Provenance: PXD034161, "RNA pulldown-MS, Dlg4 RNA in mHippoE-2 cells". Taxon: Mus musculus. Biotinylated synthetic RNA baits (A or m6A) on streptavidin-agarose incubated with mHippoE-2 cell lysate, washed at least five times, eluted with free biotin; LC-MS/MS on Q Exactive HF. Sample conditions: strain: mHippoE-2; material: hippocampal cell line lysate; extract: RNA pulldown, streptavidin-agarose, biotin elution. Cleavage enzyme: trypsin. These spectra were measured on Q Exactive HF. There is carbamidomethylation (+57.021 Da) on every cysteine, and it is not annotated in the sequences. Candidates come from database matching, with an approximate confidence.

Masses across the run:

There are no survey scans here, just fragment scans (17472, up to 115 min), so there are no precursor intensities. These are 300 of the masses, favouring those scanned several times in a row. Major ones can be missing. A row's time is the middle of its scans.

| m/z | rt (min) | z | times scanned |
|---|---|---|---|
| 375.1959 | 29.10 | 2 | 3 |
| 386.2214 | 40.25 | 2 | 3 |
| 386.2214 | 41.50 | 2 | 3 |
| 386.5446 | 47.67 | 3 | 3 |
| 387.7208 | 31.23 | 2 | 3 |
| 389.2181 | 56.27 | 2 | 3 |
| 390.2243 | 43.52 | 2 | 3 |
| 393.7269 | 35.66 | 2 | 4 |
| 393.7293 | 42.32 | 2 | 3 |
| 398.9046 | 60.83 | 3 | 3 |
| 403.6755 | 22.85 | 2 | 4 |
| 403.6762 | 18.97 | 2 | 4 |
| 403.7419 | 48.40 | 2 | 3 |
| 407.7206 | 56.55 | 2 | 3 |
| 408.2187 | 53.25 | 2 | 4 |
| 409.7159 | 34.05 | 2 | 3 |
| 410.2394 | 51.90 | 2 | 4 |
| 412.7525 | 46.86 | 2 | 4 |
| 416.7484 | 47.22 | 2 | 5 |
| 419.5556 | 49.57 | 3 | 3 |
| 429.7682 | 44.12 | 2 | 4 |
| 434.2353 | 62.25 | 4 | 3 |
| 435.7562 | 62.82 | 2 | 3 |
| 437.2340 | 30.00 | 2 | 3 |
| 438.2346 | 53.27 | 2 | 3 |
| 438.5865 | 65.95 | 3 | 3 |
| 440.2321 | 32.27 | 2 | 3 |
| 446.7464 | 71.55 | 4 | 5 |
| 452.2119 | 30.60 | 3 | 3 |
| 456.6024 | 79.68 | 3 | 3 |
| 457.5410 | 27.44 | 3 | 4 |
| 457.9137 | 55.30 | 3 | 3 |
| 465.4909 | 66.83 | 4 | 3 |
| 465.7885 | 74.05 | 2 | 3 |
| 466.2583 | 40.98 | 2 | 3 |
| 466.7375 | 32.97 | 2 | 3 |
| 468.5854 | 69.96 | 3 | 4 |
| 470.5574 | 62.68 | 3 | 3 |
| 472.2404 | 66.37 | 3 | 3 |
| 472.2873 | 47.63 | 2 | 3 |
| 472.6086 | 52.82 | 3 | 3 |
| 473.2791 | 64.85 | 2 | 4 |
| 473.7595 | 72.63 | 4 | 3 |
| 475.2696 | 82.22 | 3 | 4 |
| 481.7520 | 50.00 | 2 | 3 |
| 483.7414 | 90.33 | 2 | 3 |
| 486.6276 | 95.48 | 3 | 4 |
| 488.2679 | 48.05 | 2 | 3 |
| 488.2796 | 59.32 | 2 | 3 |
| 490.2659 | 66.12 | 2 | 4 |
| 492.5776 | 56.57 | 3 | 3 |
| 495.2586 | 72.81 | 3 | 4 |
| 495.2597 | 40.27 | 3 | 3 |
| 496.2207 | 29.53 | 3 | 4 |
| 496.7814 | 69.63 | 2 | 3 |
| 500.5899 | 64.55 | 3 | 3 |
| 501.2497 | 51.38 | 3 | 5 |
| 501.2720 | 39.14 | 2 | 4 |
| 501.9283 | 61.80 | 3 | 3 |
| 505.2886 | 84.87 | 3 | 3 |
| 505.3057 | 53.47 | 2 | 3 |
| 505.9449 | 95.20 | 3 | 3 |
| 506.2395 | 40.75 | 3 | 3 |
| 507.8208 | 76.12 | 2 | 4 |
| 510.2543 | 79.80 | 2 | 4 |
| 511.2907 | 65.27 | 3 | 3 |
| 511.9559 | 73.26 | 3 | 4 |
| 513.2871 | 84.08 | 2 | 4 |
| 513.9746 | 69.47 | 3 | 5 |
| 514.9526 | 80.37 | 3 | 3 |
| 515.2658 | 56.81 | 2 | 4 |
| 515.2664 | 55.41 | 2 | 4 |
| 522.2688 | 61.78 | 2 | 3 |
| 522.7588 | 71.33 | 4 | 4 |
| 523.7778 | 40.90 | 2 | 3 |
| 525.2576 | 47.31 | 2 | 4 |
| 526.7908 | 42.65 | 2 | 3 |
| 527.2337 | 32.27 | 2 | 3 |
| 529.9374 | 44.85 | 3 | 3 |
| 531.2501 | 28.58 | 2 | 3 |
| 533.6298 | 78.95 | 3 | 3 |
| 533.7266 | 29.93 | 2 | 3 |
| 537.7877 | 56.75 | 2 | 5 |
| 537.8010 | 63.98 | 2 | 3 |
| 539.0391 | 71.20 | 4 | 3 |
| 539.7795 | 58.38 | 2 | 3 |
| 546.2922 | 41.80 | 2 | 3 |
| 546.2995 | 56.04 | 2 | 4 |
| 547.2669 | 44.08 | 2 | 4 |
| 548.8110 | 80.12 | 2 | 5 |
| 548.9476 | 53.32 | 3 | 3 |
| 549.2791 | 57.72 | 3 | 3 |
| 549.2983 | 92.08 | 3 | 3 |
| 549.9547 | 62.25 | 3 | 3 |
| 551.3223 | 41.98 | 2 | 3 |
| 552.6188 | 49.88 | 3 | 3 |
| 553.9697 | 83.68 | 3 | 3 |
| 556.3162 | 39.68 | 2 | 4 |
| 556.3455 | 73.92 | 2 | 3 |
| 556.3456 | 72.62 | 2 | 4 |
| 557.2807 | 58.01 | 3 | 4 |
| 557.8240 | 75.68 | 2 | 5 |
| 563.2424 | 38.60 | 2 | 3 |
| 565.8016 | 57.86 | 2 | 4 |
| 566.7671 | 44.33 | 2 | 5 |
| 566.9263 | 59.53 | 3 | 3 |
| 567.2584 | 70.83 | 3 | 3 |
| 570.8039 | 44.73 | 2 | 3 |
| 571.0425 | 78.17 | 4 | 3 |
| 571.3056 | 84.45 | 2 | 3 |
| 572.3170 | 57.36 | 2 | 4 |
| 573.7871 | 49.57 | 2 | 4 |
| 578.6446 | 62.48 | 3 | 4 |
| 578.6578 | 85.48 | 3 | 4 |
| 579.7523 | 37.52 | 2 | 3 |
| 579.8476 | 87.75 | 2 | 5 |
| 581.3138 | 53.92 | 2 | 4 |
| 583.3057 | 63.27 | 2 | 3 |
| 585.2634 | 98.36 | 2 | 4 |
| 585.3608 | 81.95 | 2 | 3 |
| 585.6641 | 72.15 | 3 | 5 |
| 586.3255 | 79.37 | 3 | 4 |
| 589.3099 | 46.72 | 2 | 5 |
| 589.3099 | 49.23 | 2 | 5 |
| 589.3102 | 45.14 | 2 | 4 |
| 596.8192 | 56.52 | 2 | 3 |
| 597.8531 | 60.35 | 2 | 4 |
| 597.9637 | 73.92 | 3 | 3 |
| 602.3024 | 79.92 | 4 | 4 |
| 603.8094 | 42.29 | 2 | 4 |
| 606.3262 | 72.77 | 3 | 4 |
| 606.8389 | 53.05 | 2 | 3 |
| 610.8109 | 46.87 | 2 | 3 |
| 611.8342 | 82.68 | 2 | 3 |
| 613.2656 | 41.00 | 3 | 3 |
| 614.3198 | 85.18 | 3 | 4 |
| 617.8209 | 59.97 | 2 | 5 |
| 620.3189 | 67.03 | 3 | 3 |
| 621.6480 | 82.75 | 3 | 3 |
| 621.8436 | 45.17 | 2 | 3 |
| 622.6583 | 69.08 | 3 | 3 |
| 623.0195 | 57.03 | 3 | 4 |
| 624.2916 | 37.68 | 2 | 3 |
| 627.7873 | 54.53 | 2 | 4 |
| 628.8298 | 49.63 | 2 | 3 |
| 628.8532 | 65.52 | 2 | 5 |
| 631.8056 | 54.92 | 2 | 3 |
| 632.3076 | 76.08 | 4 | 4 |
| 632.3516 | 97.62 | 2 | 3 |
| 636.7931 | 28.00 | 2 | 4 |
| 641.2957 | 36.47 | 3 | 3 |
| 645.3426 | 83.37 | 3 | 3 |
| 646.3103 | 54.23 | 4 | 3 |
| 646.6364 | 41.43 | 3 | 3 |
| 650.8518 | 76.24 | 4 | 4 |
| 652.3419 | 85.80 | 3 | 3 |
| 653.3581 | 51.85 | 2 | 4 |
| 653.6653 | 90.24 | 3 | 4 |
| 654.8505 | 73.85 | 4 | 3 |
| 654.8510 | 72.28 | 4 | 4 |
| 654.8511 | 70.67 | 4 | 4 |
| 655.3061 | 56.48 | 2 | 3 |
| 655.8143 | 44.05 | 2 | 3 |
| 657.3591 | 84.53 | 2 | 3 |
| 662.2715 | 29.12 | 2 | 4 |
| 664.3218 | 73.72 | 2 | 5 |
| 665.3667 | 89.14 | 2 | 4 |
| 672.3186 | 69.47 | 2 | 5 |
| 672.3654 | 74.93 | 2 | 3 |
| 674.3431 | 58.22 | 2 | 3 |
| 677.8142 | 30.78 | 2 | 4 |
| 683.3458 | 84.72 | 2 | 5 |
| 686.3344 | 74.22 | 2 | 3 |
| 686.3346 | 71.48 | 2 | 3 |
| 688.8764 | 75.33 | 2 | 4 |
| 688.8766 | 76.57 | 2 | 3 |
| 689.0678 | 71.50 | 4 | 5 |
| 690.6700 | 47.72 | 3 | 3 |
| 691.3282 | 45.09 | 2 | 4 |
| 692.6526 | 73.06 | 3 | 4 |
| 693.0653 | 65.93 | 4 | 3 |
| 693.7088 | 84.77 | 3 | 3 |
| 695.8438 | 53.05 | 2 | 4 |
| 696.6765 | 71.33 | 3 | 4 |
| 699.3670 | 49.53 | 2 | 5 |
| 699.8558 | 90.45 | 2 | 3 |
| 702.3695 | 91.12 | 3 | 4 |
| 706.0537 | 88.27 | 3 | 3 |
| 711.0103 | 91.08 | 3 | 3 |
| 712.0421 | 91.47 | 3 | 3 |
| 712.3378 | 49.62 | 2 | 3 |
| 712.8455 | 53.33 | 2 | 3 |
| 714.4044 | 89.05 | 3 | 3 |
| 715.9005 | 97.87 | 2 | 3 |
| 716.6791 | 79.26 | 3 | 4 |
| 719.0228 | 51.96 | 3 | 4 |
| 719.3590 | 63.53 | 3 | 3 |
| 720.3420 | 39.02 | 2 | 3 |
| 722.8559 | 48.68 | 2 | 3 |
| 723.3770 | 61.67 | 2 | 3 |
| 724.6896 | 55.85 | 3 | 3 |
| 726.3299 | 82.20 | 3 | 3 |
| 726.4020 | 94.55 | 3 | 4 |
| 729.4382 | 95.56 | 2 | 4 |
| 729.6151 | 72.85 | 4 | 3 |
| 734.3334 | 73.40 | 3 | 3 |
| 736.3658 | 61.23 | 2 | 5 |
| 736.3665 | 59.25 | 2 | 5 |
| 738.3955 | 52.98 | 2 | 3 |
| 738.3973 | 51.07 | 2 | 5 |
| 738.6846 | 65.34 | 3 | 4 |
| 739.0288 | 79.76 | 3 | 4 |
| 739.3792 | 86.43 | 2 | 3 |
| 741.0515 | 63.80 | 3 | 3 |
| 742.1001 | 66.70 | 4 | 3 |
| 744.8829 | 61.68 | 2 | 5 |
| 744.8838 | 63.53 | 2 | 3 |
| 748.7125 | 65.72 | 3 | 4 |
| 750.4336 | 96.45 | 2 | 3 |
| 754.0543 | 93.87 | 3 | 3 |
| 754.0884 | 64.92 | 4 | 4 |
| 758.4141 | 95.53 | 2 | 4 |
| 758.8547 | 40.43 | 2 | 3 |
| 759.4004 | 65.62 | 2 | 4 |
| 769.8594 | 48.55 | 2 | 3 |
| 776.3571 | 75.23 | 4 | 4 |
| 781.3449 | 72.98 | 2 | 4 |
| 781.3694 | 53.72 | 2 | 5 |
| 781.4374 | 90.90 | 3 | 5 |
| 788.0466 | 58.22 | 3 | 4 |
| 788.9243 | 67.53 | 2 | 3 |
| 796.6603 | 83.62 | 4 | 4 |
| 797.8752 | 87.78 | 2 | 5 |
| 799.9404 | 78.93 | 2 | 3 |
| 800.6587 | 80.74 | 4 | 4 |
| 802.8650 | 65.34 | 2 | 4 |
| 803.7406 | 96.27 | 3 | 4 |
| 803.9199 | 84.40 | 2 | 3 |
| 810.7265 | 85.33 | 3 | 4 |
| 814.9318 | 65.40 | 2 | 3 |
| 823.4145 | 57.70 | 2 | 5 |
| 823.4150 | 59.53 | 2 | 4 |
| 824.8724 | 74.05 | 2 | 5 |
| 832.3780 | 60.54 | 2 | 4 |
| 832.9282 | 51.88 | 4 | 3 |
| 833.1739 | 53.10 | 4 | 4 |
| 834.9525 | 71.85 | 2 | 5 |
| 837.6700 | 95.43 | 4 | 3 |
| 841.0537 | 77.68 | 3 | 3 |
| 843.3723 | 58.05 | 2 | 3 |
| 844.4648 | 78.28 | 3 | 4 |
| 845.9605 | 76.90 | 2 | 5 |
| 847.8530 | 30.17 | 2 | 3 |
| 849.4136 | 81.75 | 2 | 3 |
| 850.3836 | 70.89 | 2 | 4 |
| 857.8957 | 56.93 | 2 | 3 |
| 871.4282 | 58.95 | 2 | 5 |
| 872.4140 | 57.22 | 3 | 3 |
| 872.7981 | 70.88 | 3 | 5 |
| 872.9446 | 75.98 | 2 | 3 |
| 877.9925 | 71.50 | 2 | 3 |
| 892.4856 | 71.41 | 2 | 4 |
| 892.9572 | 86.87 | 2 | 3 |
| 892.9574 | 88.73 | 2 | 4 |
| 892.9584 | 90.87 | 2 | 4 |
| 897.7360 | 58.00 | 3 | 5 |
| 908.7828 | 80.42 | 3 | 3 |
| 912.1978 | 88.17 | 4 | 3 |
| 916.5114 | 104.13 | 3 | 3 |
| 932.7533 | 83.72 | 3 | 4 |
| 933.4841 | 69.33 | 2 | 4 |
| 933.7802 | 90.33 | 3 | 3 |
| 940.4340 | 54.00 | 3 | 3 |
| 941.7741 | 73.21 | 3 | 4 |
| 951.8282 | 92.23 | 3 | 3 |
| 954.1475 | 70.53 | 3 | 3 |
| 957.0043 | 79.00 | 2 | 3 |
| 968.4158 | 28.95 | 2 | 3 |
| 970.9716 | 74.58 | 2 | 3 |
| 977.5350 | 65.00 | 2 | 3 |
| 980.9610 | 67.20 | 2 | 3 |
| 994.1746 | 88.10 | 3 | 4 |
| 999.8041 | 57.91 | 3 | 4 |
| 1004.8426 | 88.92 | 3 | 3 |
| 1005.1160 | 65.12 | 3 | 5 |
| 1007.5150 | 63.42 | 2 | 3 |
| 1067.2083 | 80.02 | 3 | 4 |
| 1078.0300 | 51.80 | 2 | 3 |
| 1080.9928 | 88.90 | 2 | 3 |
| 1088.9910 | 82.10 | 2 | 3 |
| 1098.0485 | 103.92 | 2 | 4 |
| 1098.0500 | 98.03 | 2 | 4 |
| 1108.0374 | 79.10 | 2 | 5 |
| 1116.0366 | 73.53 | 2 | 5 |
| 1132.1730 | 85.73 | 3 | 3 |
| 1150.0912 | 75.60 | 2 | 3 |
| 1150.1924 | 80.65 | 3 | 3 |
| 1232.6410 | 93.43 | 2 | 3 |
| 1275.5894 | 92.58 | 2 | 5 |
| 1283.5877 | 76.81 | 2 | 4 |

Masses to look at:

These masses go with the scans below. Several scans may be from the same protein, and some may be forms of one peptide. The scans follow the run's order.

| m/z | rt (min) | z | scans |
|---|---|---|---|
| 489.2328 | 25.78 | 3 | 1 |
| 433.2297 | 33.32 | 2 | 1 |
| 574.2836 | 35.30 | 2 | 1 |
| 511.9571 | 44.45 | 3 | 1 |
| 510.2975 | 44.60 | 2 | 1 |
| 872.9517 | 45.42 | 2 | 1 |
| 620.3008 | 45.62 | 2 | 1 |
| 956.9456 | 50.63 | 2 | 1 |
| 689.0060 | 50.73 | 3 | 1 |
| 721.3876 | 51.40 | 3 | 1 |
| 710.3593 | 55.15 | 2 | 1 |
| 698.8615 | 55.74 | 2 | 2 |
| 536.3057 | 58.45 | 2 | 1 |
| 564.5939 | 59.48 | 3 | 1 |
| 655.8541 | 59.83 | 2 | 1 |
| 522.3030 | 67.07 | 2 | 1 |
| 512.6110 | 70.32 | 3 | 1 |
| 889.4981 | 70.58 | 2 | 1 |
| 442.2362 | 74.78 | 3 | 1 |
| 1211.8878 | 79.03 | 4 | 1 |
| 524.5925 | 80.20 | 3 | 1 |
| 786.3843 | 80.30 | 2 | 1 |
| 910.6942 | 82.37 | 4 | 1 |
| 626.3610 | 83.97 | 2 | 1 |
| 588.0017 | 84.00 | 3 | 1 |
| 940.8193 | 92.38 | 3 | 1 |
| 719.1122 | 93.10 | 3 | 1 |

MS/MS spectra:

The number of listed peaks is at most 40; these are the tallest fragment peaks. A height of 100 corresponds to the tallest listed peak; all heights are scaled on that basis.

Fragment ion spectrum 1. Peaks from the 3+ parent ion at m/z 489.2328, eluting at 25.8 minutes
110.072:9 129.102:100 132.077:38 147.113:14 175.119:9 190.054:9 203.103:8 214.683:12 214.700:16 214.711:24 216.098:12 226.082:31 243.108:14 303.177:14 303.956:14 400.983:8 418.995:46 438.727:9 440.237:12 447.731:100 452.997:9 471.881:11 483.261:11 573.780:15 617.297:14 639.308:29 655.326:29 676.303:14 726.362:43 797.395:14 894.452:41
Assignments: 110.072 imm H, 175.119 y1, 216.098 internal-TN, 226.082 b2-NH3, 243.108 b2, 303.177 y3, 438.727 y9-H2O++, 440.237 y4, 447.731 y9++, 655.326 y6, 726.362 y7, 797.395 y8, 894.452 y9
Assignment: NQTNNPAATNHAGR
P(correct): 0.99
From: NFX1-type zinc finger-containing protein 1 (Znfx1, Q8R151)

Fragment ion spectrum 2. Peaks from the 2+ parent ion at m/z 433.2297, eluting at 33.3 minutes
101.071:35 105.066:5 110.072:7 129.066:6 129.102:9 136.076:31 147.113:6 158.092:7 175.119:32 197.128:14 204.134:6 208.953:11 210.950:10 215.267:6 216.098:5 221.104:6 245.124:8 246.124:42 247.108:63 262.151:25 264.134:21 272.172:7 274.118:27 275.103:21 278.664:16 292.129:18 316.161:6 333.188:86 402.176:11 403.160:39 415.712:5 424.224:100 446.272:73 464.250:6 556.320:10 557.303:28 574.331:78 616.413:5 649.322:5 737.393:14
Assignments: 101.071 a1, 136.076 imm Y, 158.092 y1-NH3, 175.119 y1, 245.124 y2-NH3, 262.151 y2, 264.134 a2, 274.118 b2-H2O, 275.103 b2-NH3, 278.664 y5-H2O++, 292.129 b2, 316.161 y3-NH3, 333.188 y3, 402.176 b3-H2O, 403.160 b3-NH3, 424.224 precursor-H2O++, 446.272 y4, 556.320 y5-H2O, 557.303 y5-NH3, 574.331 y5, 737.393 y6
Assignment: QYQIASR
P(correct): 0.99
From: Protein Smaug homolog 1 (Samd4a, Q8CBY1)

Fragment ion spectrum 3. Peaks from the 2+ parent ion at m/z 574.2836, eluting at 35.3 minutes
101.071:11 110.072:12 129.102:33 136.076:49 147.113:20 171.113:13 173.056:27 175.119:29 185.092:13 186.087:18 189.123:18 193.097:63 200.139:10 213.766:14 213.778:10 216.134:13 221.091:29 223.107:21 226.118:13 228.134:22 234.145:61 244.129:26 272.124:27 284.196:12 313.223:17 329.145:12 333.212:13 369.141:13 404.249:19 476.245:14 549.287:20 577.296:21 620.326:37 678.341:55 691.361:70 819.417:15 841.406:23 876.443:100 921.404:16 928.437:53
Assignments: 101.071 imm Q, 129.102 y1-H2O, 147.113 y1, 173.056 b2, 186.087 internal-GQ, 216.134 y2-H2O, 234.145 y2, 244.129 a3, 272.124 b3, 329.145 b4, 333.212 y3, 549.287 y5, 620.326 y6, 691.361 y7, 819.417 y8, 876.443 y9
Assignment: DGVGQAASEVSK
P(correct): 0.99
From: La-related protein 7 (Larp7, Q05CL8)

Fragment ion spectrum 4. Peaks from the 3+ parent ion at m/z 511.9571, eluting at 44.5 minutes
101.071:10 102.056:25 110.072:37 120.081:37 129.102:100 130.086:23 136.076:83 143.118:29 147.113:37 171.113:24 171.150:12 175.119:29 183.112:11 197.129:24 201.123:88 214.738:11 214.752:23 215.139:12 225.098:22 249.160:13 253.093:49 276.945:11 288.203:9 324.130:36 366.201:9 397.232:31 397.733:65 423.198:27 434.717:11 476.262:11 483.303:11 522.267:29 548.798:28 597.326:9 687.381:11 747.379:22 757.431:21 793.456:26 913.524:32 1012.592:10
Assignments: 110.072 imm H, 129.102 y1-H2O, 130.086 y1-NH3, 136.076 imm Y, 147.113 y1, 171.113 y3++, 225.098 a2, 253.093 b2, 324.130 b3, 423.198 b4, 476.262 internal-GVYR, 522.267 b5, 548.798 b10++, 597.326 b11++, 757.431 y6, 913.524 y8, 1012.592 y9
Assignment: DHAVVVGVYRPPPK
P(correct): 0.99
From: rRNA 2'-O-methyltransferase fibrillarin (Fbl, P35550) (or a close relative)

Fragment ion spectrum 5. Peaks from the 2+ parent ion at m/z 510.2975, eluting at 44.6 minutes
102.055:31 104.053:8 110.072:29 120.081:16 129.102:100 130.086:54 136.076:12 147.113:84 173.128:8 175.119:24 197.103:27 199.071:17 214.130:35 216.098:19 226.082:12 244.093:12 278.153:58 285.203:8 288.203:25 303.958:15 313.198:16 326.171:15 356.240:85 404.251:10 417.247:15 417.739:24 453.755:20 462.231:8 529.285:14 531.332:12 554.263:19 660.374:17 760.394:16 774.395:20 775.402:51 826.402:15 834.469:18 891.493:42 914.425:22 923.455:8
Assignments: 129.102 y1-H2O, 130.086 y1-NH3, 136.076 imm Y, 147.113 y1, 404.251 y4, 417.739 y8++, 760.394 b8, 834.469 y8, 891.493 y9
Assignment: KGPYGLSGLK
P(correct): 0.99
From: Rho GTPase-activating protein 42 (Arhgap42, B2RQE8)

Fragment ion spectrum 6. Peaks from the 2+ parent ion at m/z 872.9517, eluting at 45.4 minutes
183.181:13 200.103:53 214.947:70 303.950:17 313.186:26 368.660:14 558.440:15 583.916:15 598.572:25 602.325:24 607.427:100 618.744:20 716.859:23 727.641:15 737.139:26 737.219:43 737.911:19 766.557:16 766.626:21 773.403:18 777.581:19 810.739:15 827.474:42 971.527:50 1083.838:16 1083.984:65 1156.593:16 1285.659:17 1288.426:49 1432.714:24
Assignments: 200.103 b2, 313.186 b3, 602.325 y6, 716.859 y14++, 773.403 y15++, 827.474 y8, 971.527 y10, 1156.593 y12, 1285.659 y13, 1432.714 y14
Assignment: AQLFENAGSPKPVSSGR
P(correct): 0.90
From: Rho GTPase-activating protein 42 (Arhgap42, B2RQE8)

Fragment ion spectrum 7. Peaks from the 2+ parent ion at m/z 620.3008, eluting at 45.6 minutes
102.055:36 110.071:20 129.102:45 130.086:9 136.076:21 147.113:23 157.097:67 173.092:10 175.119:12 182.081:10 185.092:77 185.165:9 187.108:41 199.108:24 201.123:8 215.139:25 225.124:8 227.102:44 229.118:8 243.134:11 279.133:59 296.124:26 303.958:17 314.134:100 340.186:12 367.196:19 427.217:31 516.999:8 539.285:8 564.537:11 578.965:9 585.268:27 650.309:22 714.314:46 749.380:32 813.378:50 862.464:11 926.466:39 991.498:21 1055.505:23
Assignments: 102.055 imm E, 129.102 y1-H2O, 130.086 y1-NH3, 136.076 imm Y, 147.113 y1, 157.097 a2, 185.092 b2, 187.108 y2-NH3, 199.108 internal-PE-CO, 201.123 internal-VE-CO, 215.139 internal-EL-CO, 225.124 internal-EL-H2O, 227.102 internal-PE, 229.118 internal-VE, 243.134 internal-EL, 296.124 b3-H2O, 314.134 b3, 340.186 internal-PEL, 367.196 y3, 427.217 b4, 585.268 y5, 650.309 y6-CH4SO, 714.314 y6, 749.380 y7-CH4SO, 813.378 y7, 862.464 y8-CH4SO, 926.466 y8, 1055.505 y9
Assignment: SPELVEAM[Oxidation]YGK
P(correct): 0.99
From: Ataxin-10 (Atxn10, P28658)

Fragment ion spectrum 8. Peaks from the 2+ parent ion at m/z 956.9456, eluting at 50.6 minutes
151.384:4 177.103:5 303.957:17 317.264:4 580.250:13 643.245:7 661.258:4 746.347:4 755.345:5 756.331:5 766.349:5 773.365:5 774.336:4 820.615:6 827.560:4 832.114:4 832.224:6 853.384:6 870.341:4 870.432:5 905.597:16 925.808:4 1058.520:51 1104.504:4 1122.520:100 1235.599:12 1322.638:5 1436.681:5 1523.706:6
Assignments: 177.103 a2, 580.250 y6, 661.258 b7-NH3, 766.349 y8, 773.365 b8-H2O, 774.336 b8-NH3, 853.384 y9, 1058.520 y12-CH4SO, 1104.504 y12-H2O, 1122.520 y12, 1235.599 y13, 1322.638 y14, 1436.681 y15, 1523.706 y16
Assignment: GFGQSNSLPTASSVGSGM[Oxidation]GR
P(correct): 0.90
From: Protein Smaug homolog 1 (Samd4a, Q8CBY1)

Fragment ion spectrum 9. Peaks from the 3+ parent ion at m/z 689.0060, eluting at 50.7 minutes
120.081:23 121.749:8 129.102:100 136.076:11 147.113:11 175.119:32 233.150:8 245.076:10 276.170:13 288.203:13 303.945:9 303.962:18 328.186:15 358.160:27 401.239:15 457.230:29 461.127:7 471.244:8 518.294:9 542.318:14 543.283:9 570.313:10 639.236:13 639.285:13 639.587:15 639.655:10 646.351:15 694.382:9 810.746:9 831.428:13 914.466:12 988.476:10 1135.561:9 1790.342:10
Assignments: 120.081 imm F, 175.119 y1, 276.170 b2, 288.203 y2, 518.294 y4, 646.351 y5, 831.428 y7, 914.466 y8-CH4SO, 988.476 b9
Assignment: FKTPEDAQAVM[Oxidation]NAQTEIR
P(correct): 0.90
From: La-related protein 7 (Larp7, Q05CL8)

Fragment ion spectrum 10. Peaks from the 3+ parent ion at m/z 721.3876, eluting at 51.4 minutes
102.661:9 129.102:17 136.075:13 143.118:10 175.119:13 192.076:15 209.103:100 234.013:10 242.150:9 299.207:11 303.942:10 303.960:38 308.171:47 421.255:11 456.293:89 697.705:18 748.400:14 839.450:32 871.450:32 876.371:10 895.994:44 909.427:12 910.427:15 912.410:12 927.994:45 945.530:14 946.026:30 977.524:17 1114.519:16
Assignments: 175.119 y1, 209.103 b2, 308.171 b3, 421.255 b4, 456.293 y4, 697.705 y19+++, 748.400 y14++, 839.450 y16-CH4SO++, 871.450 y16++, 895.994 y17-CH4SO++, 927.994 y17++, 945.530 y18-CH4SO++, 946.026 y18-CH4SO++ 13C, 977.524 y18++
Assignment: AHVIVM[Oxidation]AATNRPNSIDPALR
P(correct): 0.90
From: Transitional endoplasmic reticulum ATPase (Vcp, Q01853)

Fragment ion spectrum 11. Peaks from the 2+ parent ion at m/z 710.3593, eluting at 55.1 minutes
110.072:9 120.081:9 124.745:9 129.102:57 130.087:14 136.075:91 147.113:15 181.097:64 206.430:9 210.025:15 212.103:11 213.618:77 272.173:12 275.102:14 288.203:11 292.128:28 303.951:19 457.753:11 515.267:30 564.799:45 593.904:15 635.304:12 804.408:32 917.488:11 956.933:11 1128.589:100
Assignments: 129.102 y1-H2O, 130.087 y1-NH3, 136.075 imm Y, 147.113 y1, 212.103 internal-PN, 275.102 b2-NH3, 292.128 b2, 564.799 y10++, 804.408 y7, 917.488 y8, 1128.589 y10
Assignment: YQPNIDVQDSIK
P(correct): 0.90
From: CD109 antigen (Cd109, Q8R422)

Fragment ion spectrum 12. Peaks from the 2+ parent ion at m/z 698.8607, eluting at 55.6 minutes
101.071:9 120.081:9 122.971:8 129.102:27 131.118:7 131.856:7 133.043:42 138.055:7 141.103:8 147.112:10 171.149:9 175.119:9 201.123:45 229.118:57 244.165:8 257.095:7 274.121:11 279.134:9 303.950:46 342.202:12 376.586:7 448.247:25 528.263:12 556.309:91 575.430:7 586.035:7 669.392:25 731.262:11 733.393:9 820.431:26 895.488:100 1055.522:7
Assignments: 129.102 y1-H2O, 133.043 imm C(cam), 147.112 y1, 201.123 a2, 229.118 b2, 274.121 internal-LC, 342.202 b3, 448.247 y9++, 528.263 y10++, 556.309 y6, 669.392 y7, 895.488 y9, 1055.522 y10
Assignment: EVLCPELPPGSAK
P(correct): 0.99
From: Cellular tumor antigen p53 (Tp53, P02340)

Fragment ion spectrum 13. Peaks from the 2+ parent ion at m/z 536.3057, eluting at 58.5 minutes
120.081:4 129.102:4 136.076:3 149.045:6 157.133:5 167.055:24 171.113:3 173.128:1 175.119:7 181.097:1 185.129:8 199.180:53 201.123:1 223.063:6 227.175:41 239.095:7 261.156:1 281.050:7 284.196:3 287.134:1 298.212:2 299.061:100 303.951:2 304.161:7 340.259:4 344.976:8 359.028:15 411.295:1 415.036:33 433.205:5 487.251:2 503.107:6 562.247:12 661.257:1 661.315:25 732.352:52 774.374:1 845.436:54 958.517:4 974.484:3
Assignments: 157.133 internal-IA-CO, 171.113 internal-AV, 175.119 y1, 185.129 internal-IA, 199.180 a2, 227.175 b2, 284.196 internal-IAV, 287.134 y2-NH3, 298.212 internal-LIA, 304.161 y2, 340.259 b3, 411.295 b4, 433.205 y3, 562.247 y4, 661.315 y5, 732.352 y6, 845.436 y7, 958.517 y8
Assignment: LLIAVEEER
P(correct): 0.99
From: Rho GTPase-activating protein 42 (Arhgap42, B2RQE8)

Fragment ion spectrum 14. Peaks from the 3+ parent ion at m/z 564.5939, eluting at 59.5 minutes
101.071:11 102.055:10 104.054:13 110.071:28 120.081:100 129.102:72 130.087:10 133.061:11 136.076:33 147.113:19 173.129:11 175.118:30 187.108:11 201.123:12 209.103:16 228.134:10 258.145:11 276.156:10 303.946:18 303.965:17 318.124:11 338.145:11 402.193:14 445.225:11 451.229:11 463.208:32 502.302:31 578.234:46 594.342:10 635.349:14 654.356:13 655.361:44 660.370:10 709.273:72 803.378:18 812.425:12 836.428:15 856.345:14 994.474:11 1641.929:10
Assignments: 101.071 imm Q, 102.055 imm E, 104.054 imm M, 110.071 imm H, 120.081 imm F, 175.118 y1, 209.103 b2, 318.124 y2-NH3, 338.145 b3, 451.229 b4, 463.208 y3, 578.234 y4, 635.349 b6, 709.273 y5, 836.428 b8, 856.345 y6
Assignment: HAELIANSFMDQCR
P(correct): 0.99
From: Ataxin-10 (Atxn10, P28658)

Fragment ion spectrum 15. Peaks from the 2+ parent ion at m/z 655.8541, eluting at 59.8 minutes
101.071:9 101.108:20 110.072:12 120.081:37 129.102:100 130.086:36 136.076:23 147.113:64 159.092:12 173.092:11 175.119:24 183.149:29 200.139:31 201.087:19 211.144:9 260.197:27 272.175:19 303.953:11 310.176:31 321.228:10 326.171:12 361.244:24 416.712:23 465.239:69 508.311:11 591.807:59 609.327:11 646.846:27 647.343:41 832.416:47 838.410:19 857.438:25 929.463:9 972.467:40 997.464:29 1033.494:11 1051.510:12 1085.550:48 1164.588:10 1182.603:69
Assignments: 101.108 a1, 120.081 imm F, 129.102 y1-H2O, 130.086 y1-NH3, 136.076 imm Y, 147.113 y1, 183.149 internal-PL-CO, 211.144 internal-PL, 260.197 y2, 321.228 b3-H2O, 326.171 internal-PLD, 361.244 y3, 508.311 y4, 591.807 y10++, 646.846 precursor-H2O++, 647.343 precursor-NH3++, 857.438 y7, 972.467 y8, 1033.494 b9-H2O, 1051.510 b9, 1085.550 y9, 1164.588 b10, 1182.603 y10
Assignment: KPLDGEYFTLK
P(correct): 0.99
From: Cellular tumor antigen p53 (Tp53, P02340)

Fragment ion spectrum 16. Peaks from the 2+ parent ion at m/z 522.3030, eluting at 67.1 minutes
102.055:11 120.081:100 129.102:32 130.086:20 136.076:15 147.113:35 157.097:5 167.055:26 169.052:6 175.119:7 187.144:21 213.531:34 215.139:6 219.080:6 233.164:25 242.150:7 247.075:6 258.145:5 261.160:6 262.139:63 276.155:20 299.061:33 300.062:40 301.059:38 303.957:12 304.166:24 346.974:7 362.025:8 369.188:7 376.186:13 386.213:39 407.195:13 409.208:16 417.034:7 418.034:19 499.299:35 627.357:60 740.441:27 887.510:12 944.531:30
Assignments: 120.081 imm F, 129.102 a2, 157.097 b2, 175.119 y1, 233.164 internal-FL-CO, 242.150 internal-LQ, 261.160 internal-FL, 304.166 b3, 369.188 y3-NH3, 386.213 y3, 499.299 y4, 627.357 y5, 740.441 y6, 887.510 y7, 944.531 y8
Assignment: VGFLQIPNR
P(correct): 0.99
From: NFX1-type zinc finger-containing protein 1 (Znfx1, Q8R151)

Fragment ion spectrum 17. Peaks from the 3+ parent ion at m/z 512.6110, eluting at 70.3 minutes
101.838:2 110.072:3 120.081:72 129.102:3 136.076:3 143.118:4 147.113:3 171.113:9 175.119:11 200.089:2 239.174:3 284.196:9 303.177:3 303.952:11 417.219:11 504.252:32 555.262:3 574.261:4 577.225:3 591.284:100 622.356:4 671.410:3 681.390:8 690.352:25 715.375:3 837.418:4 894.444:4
Assignments: 120.081 imm F, 143.118 a2, 171.113 b2, 175.119 y1, 284.196 b3, 303.177 y2, 417.219 y3, 504.252 y4, 574.261 y5-NH3, 591.284 y5, 681.390 b8-H2O, 690.352 y6, 837.418 y7, 894.444 y8
Assignment: LGLLGTSGFVSSNQR
P(correct): 0.99
From: Protein Smaug homolog 1 (Samd4a, Q8CBY1)

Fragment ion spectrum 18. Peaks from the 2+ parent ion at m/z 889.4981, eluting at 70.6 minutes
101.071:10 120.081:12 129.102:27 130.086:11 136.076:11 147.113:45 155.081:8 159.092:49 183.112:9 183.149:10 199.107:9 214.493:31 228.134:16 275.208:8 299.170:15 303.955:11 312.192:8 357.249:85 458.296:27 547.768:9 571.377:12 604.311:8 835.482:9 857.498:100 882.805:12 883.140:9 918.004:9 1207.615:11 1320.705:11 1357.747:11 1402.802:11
Assignments: 101.071 imm Q, 129.102 y1-H2O, 130.086 y1-NH3, 147.113 y1, 199.107 b2, 312.192 b3, 357.249 y3, 458.296 y4, 547.768 b9++, 571.377 y5, 604.311 b10++, 857.498 precursor-CH4SO++, 1207.615 b10, 1320.705 b11, 1357.747 b12-CH4SO, 1402.802 y12-CH4SO
Assignment: TPLQELHQM[Oxidation]ILTPIK
P(correct): 0.99
From: Protein Smaug homolog 1 (Samd4a, Q8CBY1)

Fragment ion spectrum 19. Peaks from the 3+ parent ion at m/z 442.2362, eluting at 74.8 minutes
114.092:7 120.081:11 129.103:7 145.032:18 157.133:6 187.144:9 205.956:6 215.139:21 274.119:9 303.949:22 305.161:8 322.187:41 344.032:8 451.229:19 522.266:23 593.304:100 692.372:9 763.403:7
Assignments: 120.081 imm F, 187.144 a2, 215.139 b2, 305.161 y2-NH3, 322.187 y2, 451.229 y3, 522.266 y4, 593.304 y5, 692.372 y6, 763.403 y7
Assignment: LTLSM[Oxidation]AVAAEFR
P(correct): 0.99
From: Transcriptional regulator protein Pur-beta (Purb, O35295)

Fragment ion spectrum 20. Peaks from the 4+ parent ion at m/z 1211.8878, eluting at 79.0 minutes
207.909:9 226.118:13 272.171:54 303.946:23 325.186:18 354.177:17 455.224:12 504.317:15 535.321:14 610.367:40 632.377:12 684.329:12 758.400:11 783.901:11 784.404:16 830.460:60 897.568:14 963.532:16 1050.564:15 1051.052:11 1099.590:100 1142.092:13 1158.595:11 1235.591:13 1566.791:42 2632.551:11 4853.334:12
Assignments: 610.367 y5, 1566.791 b39+++
Assignment: TPPHIILHYCAFKTTWDWVILILTFYTAIM[Oxidation]VPYNVSFKTK
P(correct): 0.40
Not ruled out: ASAPQQTPSPQAAPQPQQVAQPLPVQPPPLVQPQYQSPQQPLQPR selected as M+1 - 0.20
More than one sequence is compatible with the scan.
From: Voltage-gated delayed rectifier potassium channel KCNH5 (Kcnh5, Q920E3), if the peptide is right

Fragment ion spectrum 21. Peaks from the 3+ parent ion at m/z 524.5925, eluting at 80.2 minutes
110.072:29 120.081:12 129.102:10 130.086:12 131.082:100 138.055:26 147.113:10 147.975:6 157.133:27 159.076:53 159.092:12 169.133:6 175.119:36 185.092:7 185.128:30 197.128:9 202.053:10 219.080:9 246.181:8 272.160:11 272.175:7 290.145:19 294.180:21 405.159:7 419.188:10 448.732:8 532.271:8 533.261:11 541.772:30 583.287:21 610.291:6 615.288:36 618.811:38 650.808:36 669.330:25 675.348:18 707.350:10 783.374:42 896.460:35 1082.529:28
Assignments: 110.072 imm H, 131.082 a2, 157.133 internal-AL-CO, 159.076 b2, 159.092 imm W, 175.119 y1, 185.128 internal-AL, 219.080 internal-AM[Oxidation], 272.160 b3, 290.145 y2, 405.159 internal-AM[Oxidation]W, 419.188 y3, 448.732 y7++, 532.271 y4, 533.261 y8-NH3++, 541.772 y8++, 583.287 y9-CH4SO++, 615.288 y9++, 618.811 y10-CH4SO++, 650.808 y10++, 669.330 y5, 675.348 y11-CH4SO++, 707.350 y11++, 783.374 y6, 896.460 y7, 1082.529 y8
Assignment: SALAM[Oxidation]WLNHLEDR
P(correct): 0.99
From: Protein Smaug homolog 1 (Samd4a, Q8CBY1)

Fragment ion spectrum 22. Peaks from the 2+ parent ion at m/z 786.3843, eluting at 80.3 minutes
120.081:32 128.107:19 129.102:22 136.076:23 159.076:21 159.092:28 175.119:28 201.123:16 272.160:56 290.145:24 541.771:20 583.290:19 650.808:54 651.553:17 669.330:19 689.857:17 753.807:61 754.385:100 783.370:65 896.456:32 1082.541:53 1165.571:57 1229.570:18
Same neutral mass as scan 21, in a different charge state and at about the same time. Shared peaks include that scan's y1, y2, y5, y6, y7, y8, y8++ and y10++.
Assignments: 159.076 b2, 159.092 imm W, 175.119 y1, 272.160 b3, 290.145 y2, 541.771 y8++, 650.808 y10++, 669.330 y5, 754.385 precursor-CH4SO++, 783.370 y6, 896.456 y7, 1082.541 y8, 1165.571 y9-CH4SO, 1229.570 y9
Assignment: SALAM[Oxidation]WLNHLEDR
P(correct): 0.99
From: Protein Smaug homolog 1 (Samd4a, Q8CBY1)

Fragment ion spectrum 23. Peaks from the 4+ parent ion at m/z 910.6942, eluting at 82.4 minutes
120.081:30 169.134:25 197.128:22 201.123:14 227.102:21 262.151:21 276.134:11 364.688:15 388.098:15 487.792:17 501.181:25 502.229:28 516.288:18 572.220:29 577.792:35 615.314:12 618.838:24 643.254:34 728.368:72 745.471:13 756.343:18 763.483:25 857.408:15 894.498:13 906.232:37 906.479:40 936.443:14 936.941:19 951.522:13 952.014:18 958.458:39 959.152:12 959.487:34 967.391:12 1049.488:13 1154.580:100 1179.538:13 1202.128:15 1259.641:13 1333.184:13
Assignments: 120.081 imm F, 201.123 b2, 364.688 y6++, 502.229 internal-QPEF, 516.288 y4, 577.792 y10++, 615.314 internal-PEFQL, 728.368 y6, 857.408 y7, 936.443 b16++, 936.941 b16++ 13C, 958.458 y8, 1049.488 b18++, 1154.580 y10
Assignment: SLPVHTSPQNM[Oxidation]LM[Oxidation]FQQPEFQLPVTEPDINNR
P(correct): 0.90
From: Protein Smaug homolog 1 (Samd4a, Q8CBY1)

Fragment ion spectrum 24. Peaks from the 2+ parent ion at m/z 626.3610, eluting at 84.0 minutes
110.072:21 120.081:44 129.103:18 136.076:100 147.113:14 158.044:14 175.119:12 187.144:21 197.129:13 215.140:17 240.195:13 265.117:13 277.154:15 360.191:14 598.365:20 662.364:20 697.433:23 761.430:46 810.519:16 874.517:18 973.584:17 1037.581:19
Assignments: 136.076 imm Y, 175.119 y1, 187.144 a2, 197.129 b2-H2O, 215.140 b2, 265.117 internal-TY, 277.154 internal-YL, 360.191 b3-H2O, 598.365 y5-CH4SO, 662.364 y5, 697.433 y6-CH4SO, 761.430 y6, 810.519 y7-CH4SO, 874.517 y7, 973.584 y8-CH4SO, 1037.581 y8
Assignment: LTYLVNLLM[Oxidation]R
P(correct): 0.99
From: NFX1-type zinc finger-containing protein 1 (Znfx1, Q8R151)

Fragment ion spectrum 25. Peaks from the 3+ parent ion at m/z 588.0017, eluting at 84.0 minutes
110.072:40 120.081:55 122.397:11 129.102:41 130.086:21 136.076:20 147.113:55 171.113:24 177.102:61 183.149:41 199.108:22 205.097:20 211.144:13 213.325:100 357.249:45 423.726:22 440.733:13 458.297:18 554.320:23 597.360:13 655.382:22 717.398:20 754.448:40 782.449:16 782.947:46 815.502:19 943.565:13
Against scan 18, the neutral mass is about 16.00 Da lighter. The peaks in common include scan 18's b2, y1, y3 and y4.
Assignments: 110.072 imm H, 129.102 y1-H2O, 130.086 y1-NH3, 147.113 y1, 171.113 a2, 199.108 b2, 357.249 y3, 458.297 y4, 554.320 y14+++, 597.360 y10++, 717.398 y12-NH3++, 782.449 y13++, 815.502 y7, 943.565 y8
Assignment: TPLQELHQMILTPIK
P(correct): 0.99
From: Protein Smaug homolog 1 (Samd4a, Q8CBY1)

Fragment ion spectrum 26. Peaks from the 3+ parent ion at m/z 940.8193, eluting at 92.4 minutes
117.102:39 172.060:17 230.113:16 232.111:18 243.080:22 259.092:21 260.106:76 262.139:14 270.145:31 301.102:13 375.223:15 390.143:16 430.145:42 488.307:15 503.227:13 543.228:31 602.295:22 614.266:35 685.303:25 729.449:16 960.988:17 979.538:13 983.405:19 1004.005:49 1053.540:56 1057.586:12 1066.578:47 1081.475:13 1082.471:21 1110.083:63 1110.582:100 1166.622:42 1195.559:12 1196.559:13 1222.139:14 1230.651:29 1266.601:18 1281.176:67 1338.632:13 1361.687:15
Assignments: 230.113 internal-TQ, 232.111 a2, 259.092 internal-EE, 260.106 b2, 262.139 y2, 375.223 y3, 390.143 internal-CTQ, 488.307 y4, 503.227 internal-CTQL, 602.295 b5, 729.449 y6, 979.538 y8, 1004.005 y17++, 1053.540 y18++, 1057.586 b9, 1066.578 y9, 1110.083 y19++, 1110.582 y19++ 13C, 1166.622 y20++, 1222.139 y21-NH3++, 1230.651 y21++, 1281.176 y22++
Assignment: VCTQLLVSRPDEENISSYLQLLDK
P(correct): 0.99
From: Protein Smaug homolog 1 (Samd4a, Q8CBY1)

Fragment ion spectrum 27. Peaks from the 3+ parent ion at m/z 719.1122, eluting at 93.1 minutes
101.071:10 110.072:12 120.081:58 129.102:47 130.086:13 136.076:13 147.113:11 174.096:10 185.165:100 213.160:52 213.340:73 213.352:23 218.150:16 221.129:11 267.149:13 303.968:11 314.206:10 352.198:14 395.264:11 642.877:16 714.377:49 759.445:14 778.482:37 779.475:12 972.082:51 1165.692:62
Assignments: 110.072 imm H, 129.102 y1-H2O, 130.086 y1-NH3, 147.113 y1, 185.165 a2, 213.160 b2, 218.150 y2, 314.206 internal-ISL, 352.198 internal-LTH, 395.264 b4-H2O, 714.377 y7, 972.082 y18++, 1165.692 y11
Assignment: VISLLLTHLPLLKPGNLDAK
P(correct): 0.90
From: Protein Smaug homolog 1 (Samd4a, Q8CBY1)

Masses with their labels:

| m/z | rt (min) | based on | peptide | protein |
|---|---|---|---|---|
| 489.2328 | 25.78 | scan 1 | NQTNNPAATNHAGR | Znfx1 |
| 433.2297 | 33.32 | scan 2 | QYQIASR | Samd4a |
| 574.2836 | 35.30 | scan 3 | DGVGQAASEVSK | Larp7 |
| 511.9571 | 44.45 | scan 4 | DHAVVVGVYRPPPK | Fbl (or a close relative) |
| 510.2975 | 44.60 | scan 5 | KGPYGLSGLK | Arhgap42 |
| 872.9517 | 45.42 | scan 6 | AQLFENAGSPKPVSSGR | Arhgap42 |
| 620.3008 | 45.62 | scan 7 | SPELVEAM[Oxidation]YGK | Atxn10 |
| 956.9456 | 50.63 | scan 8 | GFGQSNSLPTASSVGSGM[Oxidation]GR | Samd4a |
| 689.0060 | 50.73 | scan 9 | FKTPEDAQAVM[Oxidation]NAQTEIR | Larp7 |
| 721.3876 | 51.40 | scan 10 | AHVIVM[Oxidation]AATNRPNSIDPALR | Vcp |
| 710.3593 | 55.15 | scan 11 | YQPNIDVQDSIK | Cd109 |
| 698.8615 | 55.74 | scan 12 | EVLCPELPPGSAK | Tp53 |
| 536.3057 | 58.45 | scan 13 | LLIAVEEER | Arhgap42 |
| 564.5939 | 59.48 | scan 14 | HAELIANSFMDQCR | Atxn10 |
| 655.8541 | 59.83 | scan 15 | KPLDGEYFTLK | Tp53 |
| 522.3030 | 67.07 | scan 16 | VGFLQIPNR | Znfx1 |
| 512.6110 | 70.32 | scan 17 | LGLLGTSGFVSSNQR | Samd4a |
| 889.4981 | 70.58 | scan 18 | TPLQELHQM[Oxidation]ILTPIK | Samd4a |
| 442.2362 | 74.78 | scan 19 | LTLSM[Oxidation]AVAAEFR | Purb |
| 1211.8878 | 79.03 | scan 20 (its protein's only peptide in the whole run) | TPPHIILHYCAFKTTWDWVILILTFYTAIM[Oxidation]VPYNVSFKTK (only a guess) | Kcnh5, if the peptide is right (rests on one peptide) |
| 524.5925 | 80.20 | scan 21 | SALAM[Oxidation]WLNHLEDR | Samd4a |
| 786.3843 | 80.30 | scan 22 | SALAM[Oxidation]WLNHLEDR | Samd4a |
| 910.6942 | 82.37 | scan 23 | SLPVHTSPQNM[Oxidation]LM[Oxidation]FQQPEFQLPVTEPDINNR | Samd4a |
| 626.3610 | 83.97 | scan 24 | LTYLVNLLM[Oxidation]R | Znfx1 |
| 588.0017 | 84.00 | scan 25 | TPLQELHQMILTPIK | Samd4a |
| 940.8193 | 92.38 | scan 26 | VCTQLLVSRPDEENISSYLQLLDK | Samd4a |
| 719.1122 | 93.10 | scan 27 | VISLLLTHLPLLKPGNLDAK | Samd4a |

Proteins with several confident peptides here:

- Scans 1, 16 and 24: 3 peptides of NFX1-type zinc finger-containing protein 1 (Znfx1, Q8R151). These scans cover residues 33-46, 1201-1209 and 1755-1764 of its 1909 residues.
- Scans 2, 8, 17, 18, 21, 22, 23, 25, 26 and 27: 8 peptides of Protein Smaug homolog 1 (Samd4a, Q8CBY1). These scans cover residues 79-98, 141-153, 402-416, 497-520, 567-586, 591-597, 604-618 and 658-688 of its 711 residues.
- Scans 3 and 9: 2 peptides of La-related protein 7 (Larp7, Q05CL8). These scans cover residues 314-325 and 485-502 of its 570 residues.
- Scans 5, 6 and 13: 3 peptides of Rho GTPase-activating protein 42 (Arhgap42, B2RQE8). These scans cover residues 93-101, 688-697 and 770-786 of its 841 residues.
- Scans 7 and 14: 2 peptides of Ataxin-10 (Atxn10, P28658). These scans cover residues 227-237 and 271-284 of its 475 residues.
- Scans 12 and 15: 2 peptides of Cellular tumor antigen p53 (Tp53, P02340). These scans cover residues 290-302 and 318-328 of its 390 residues.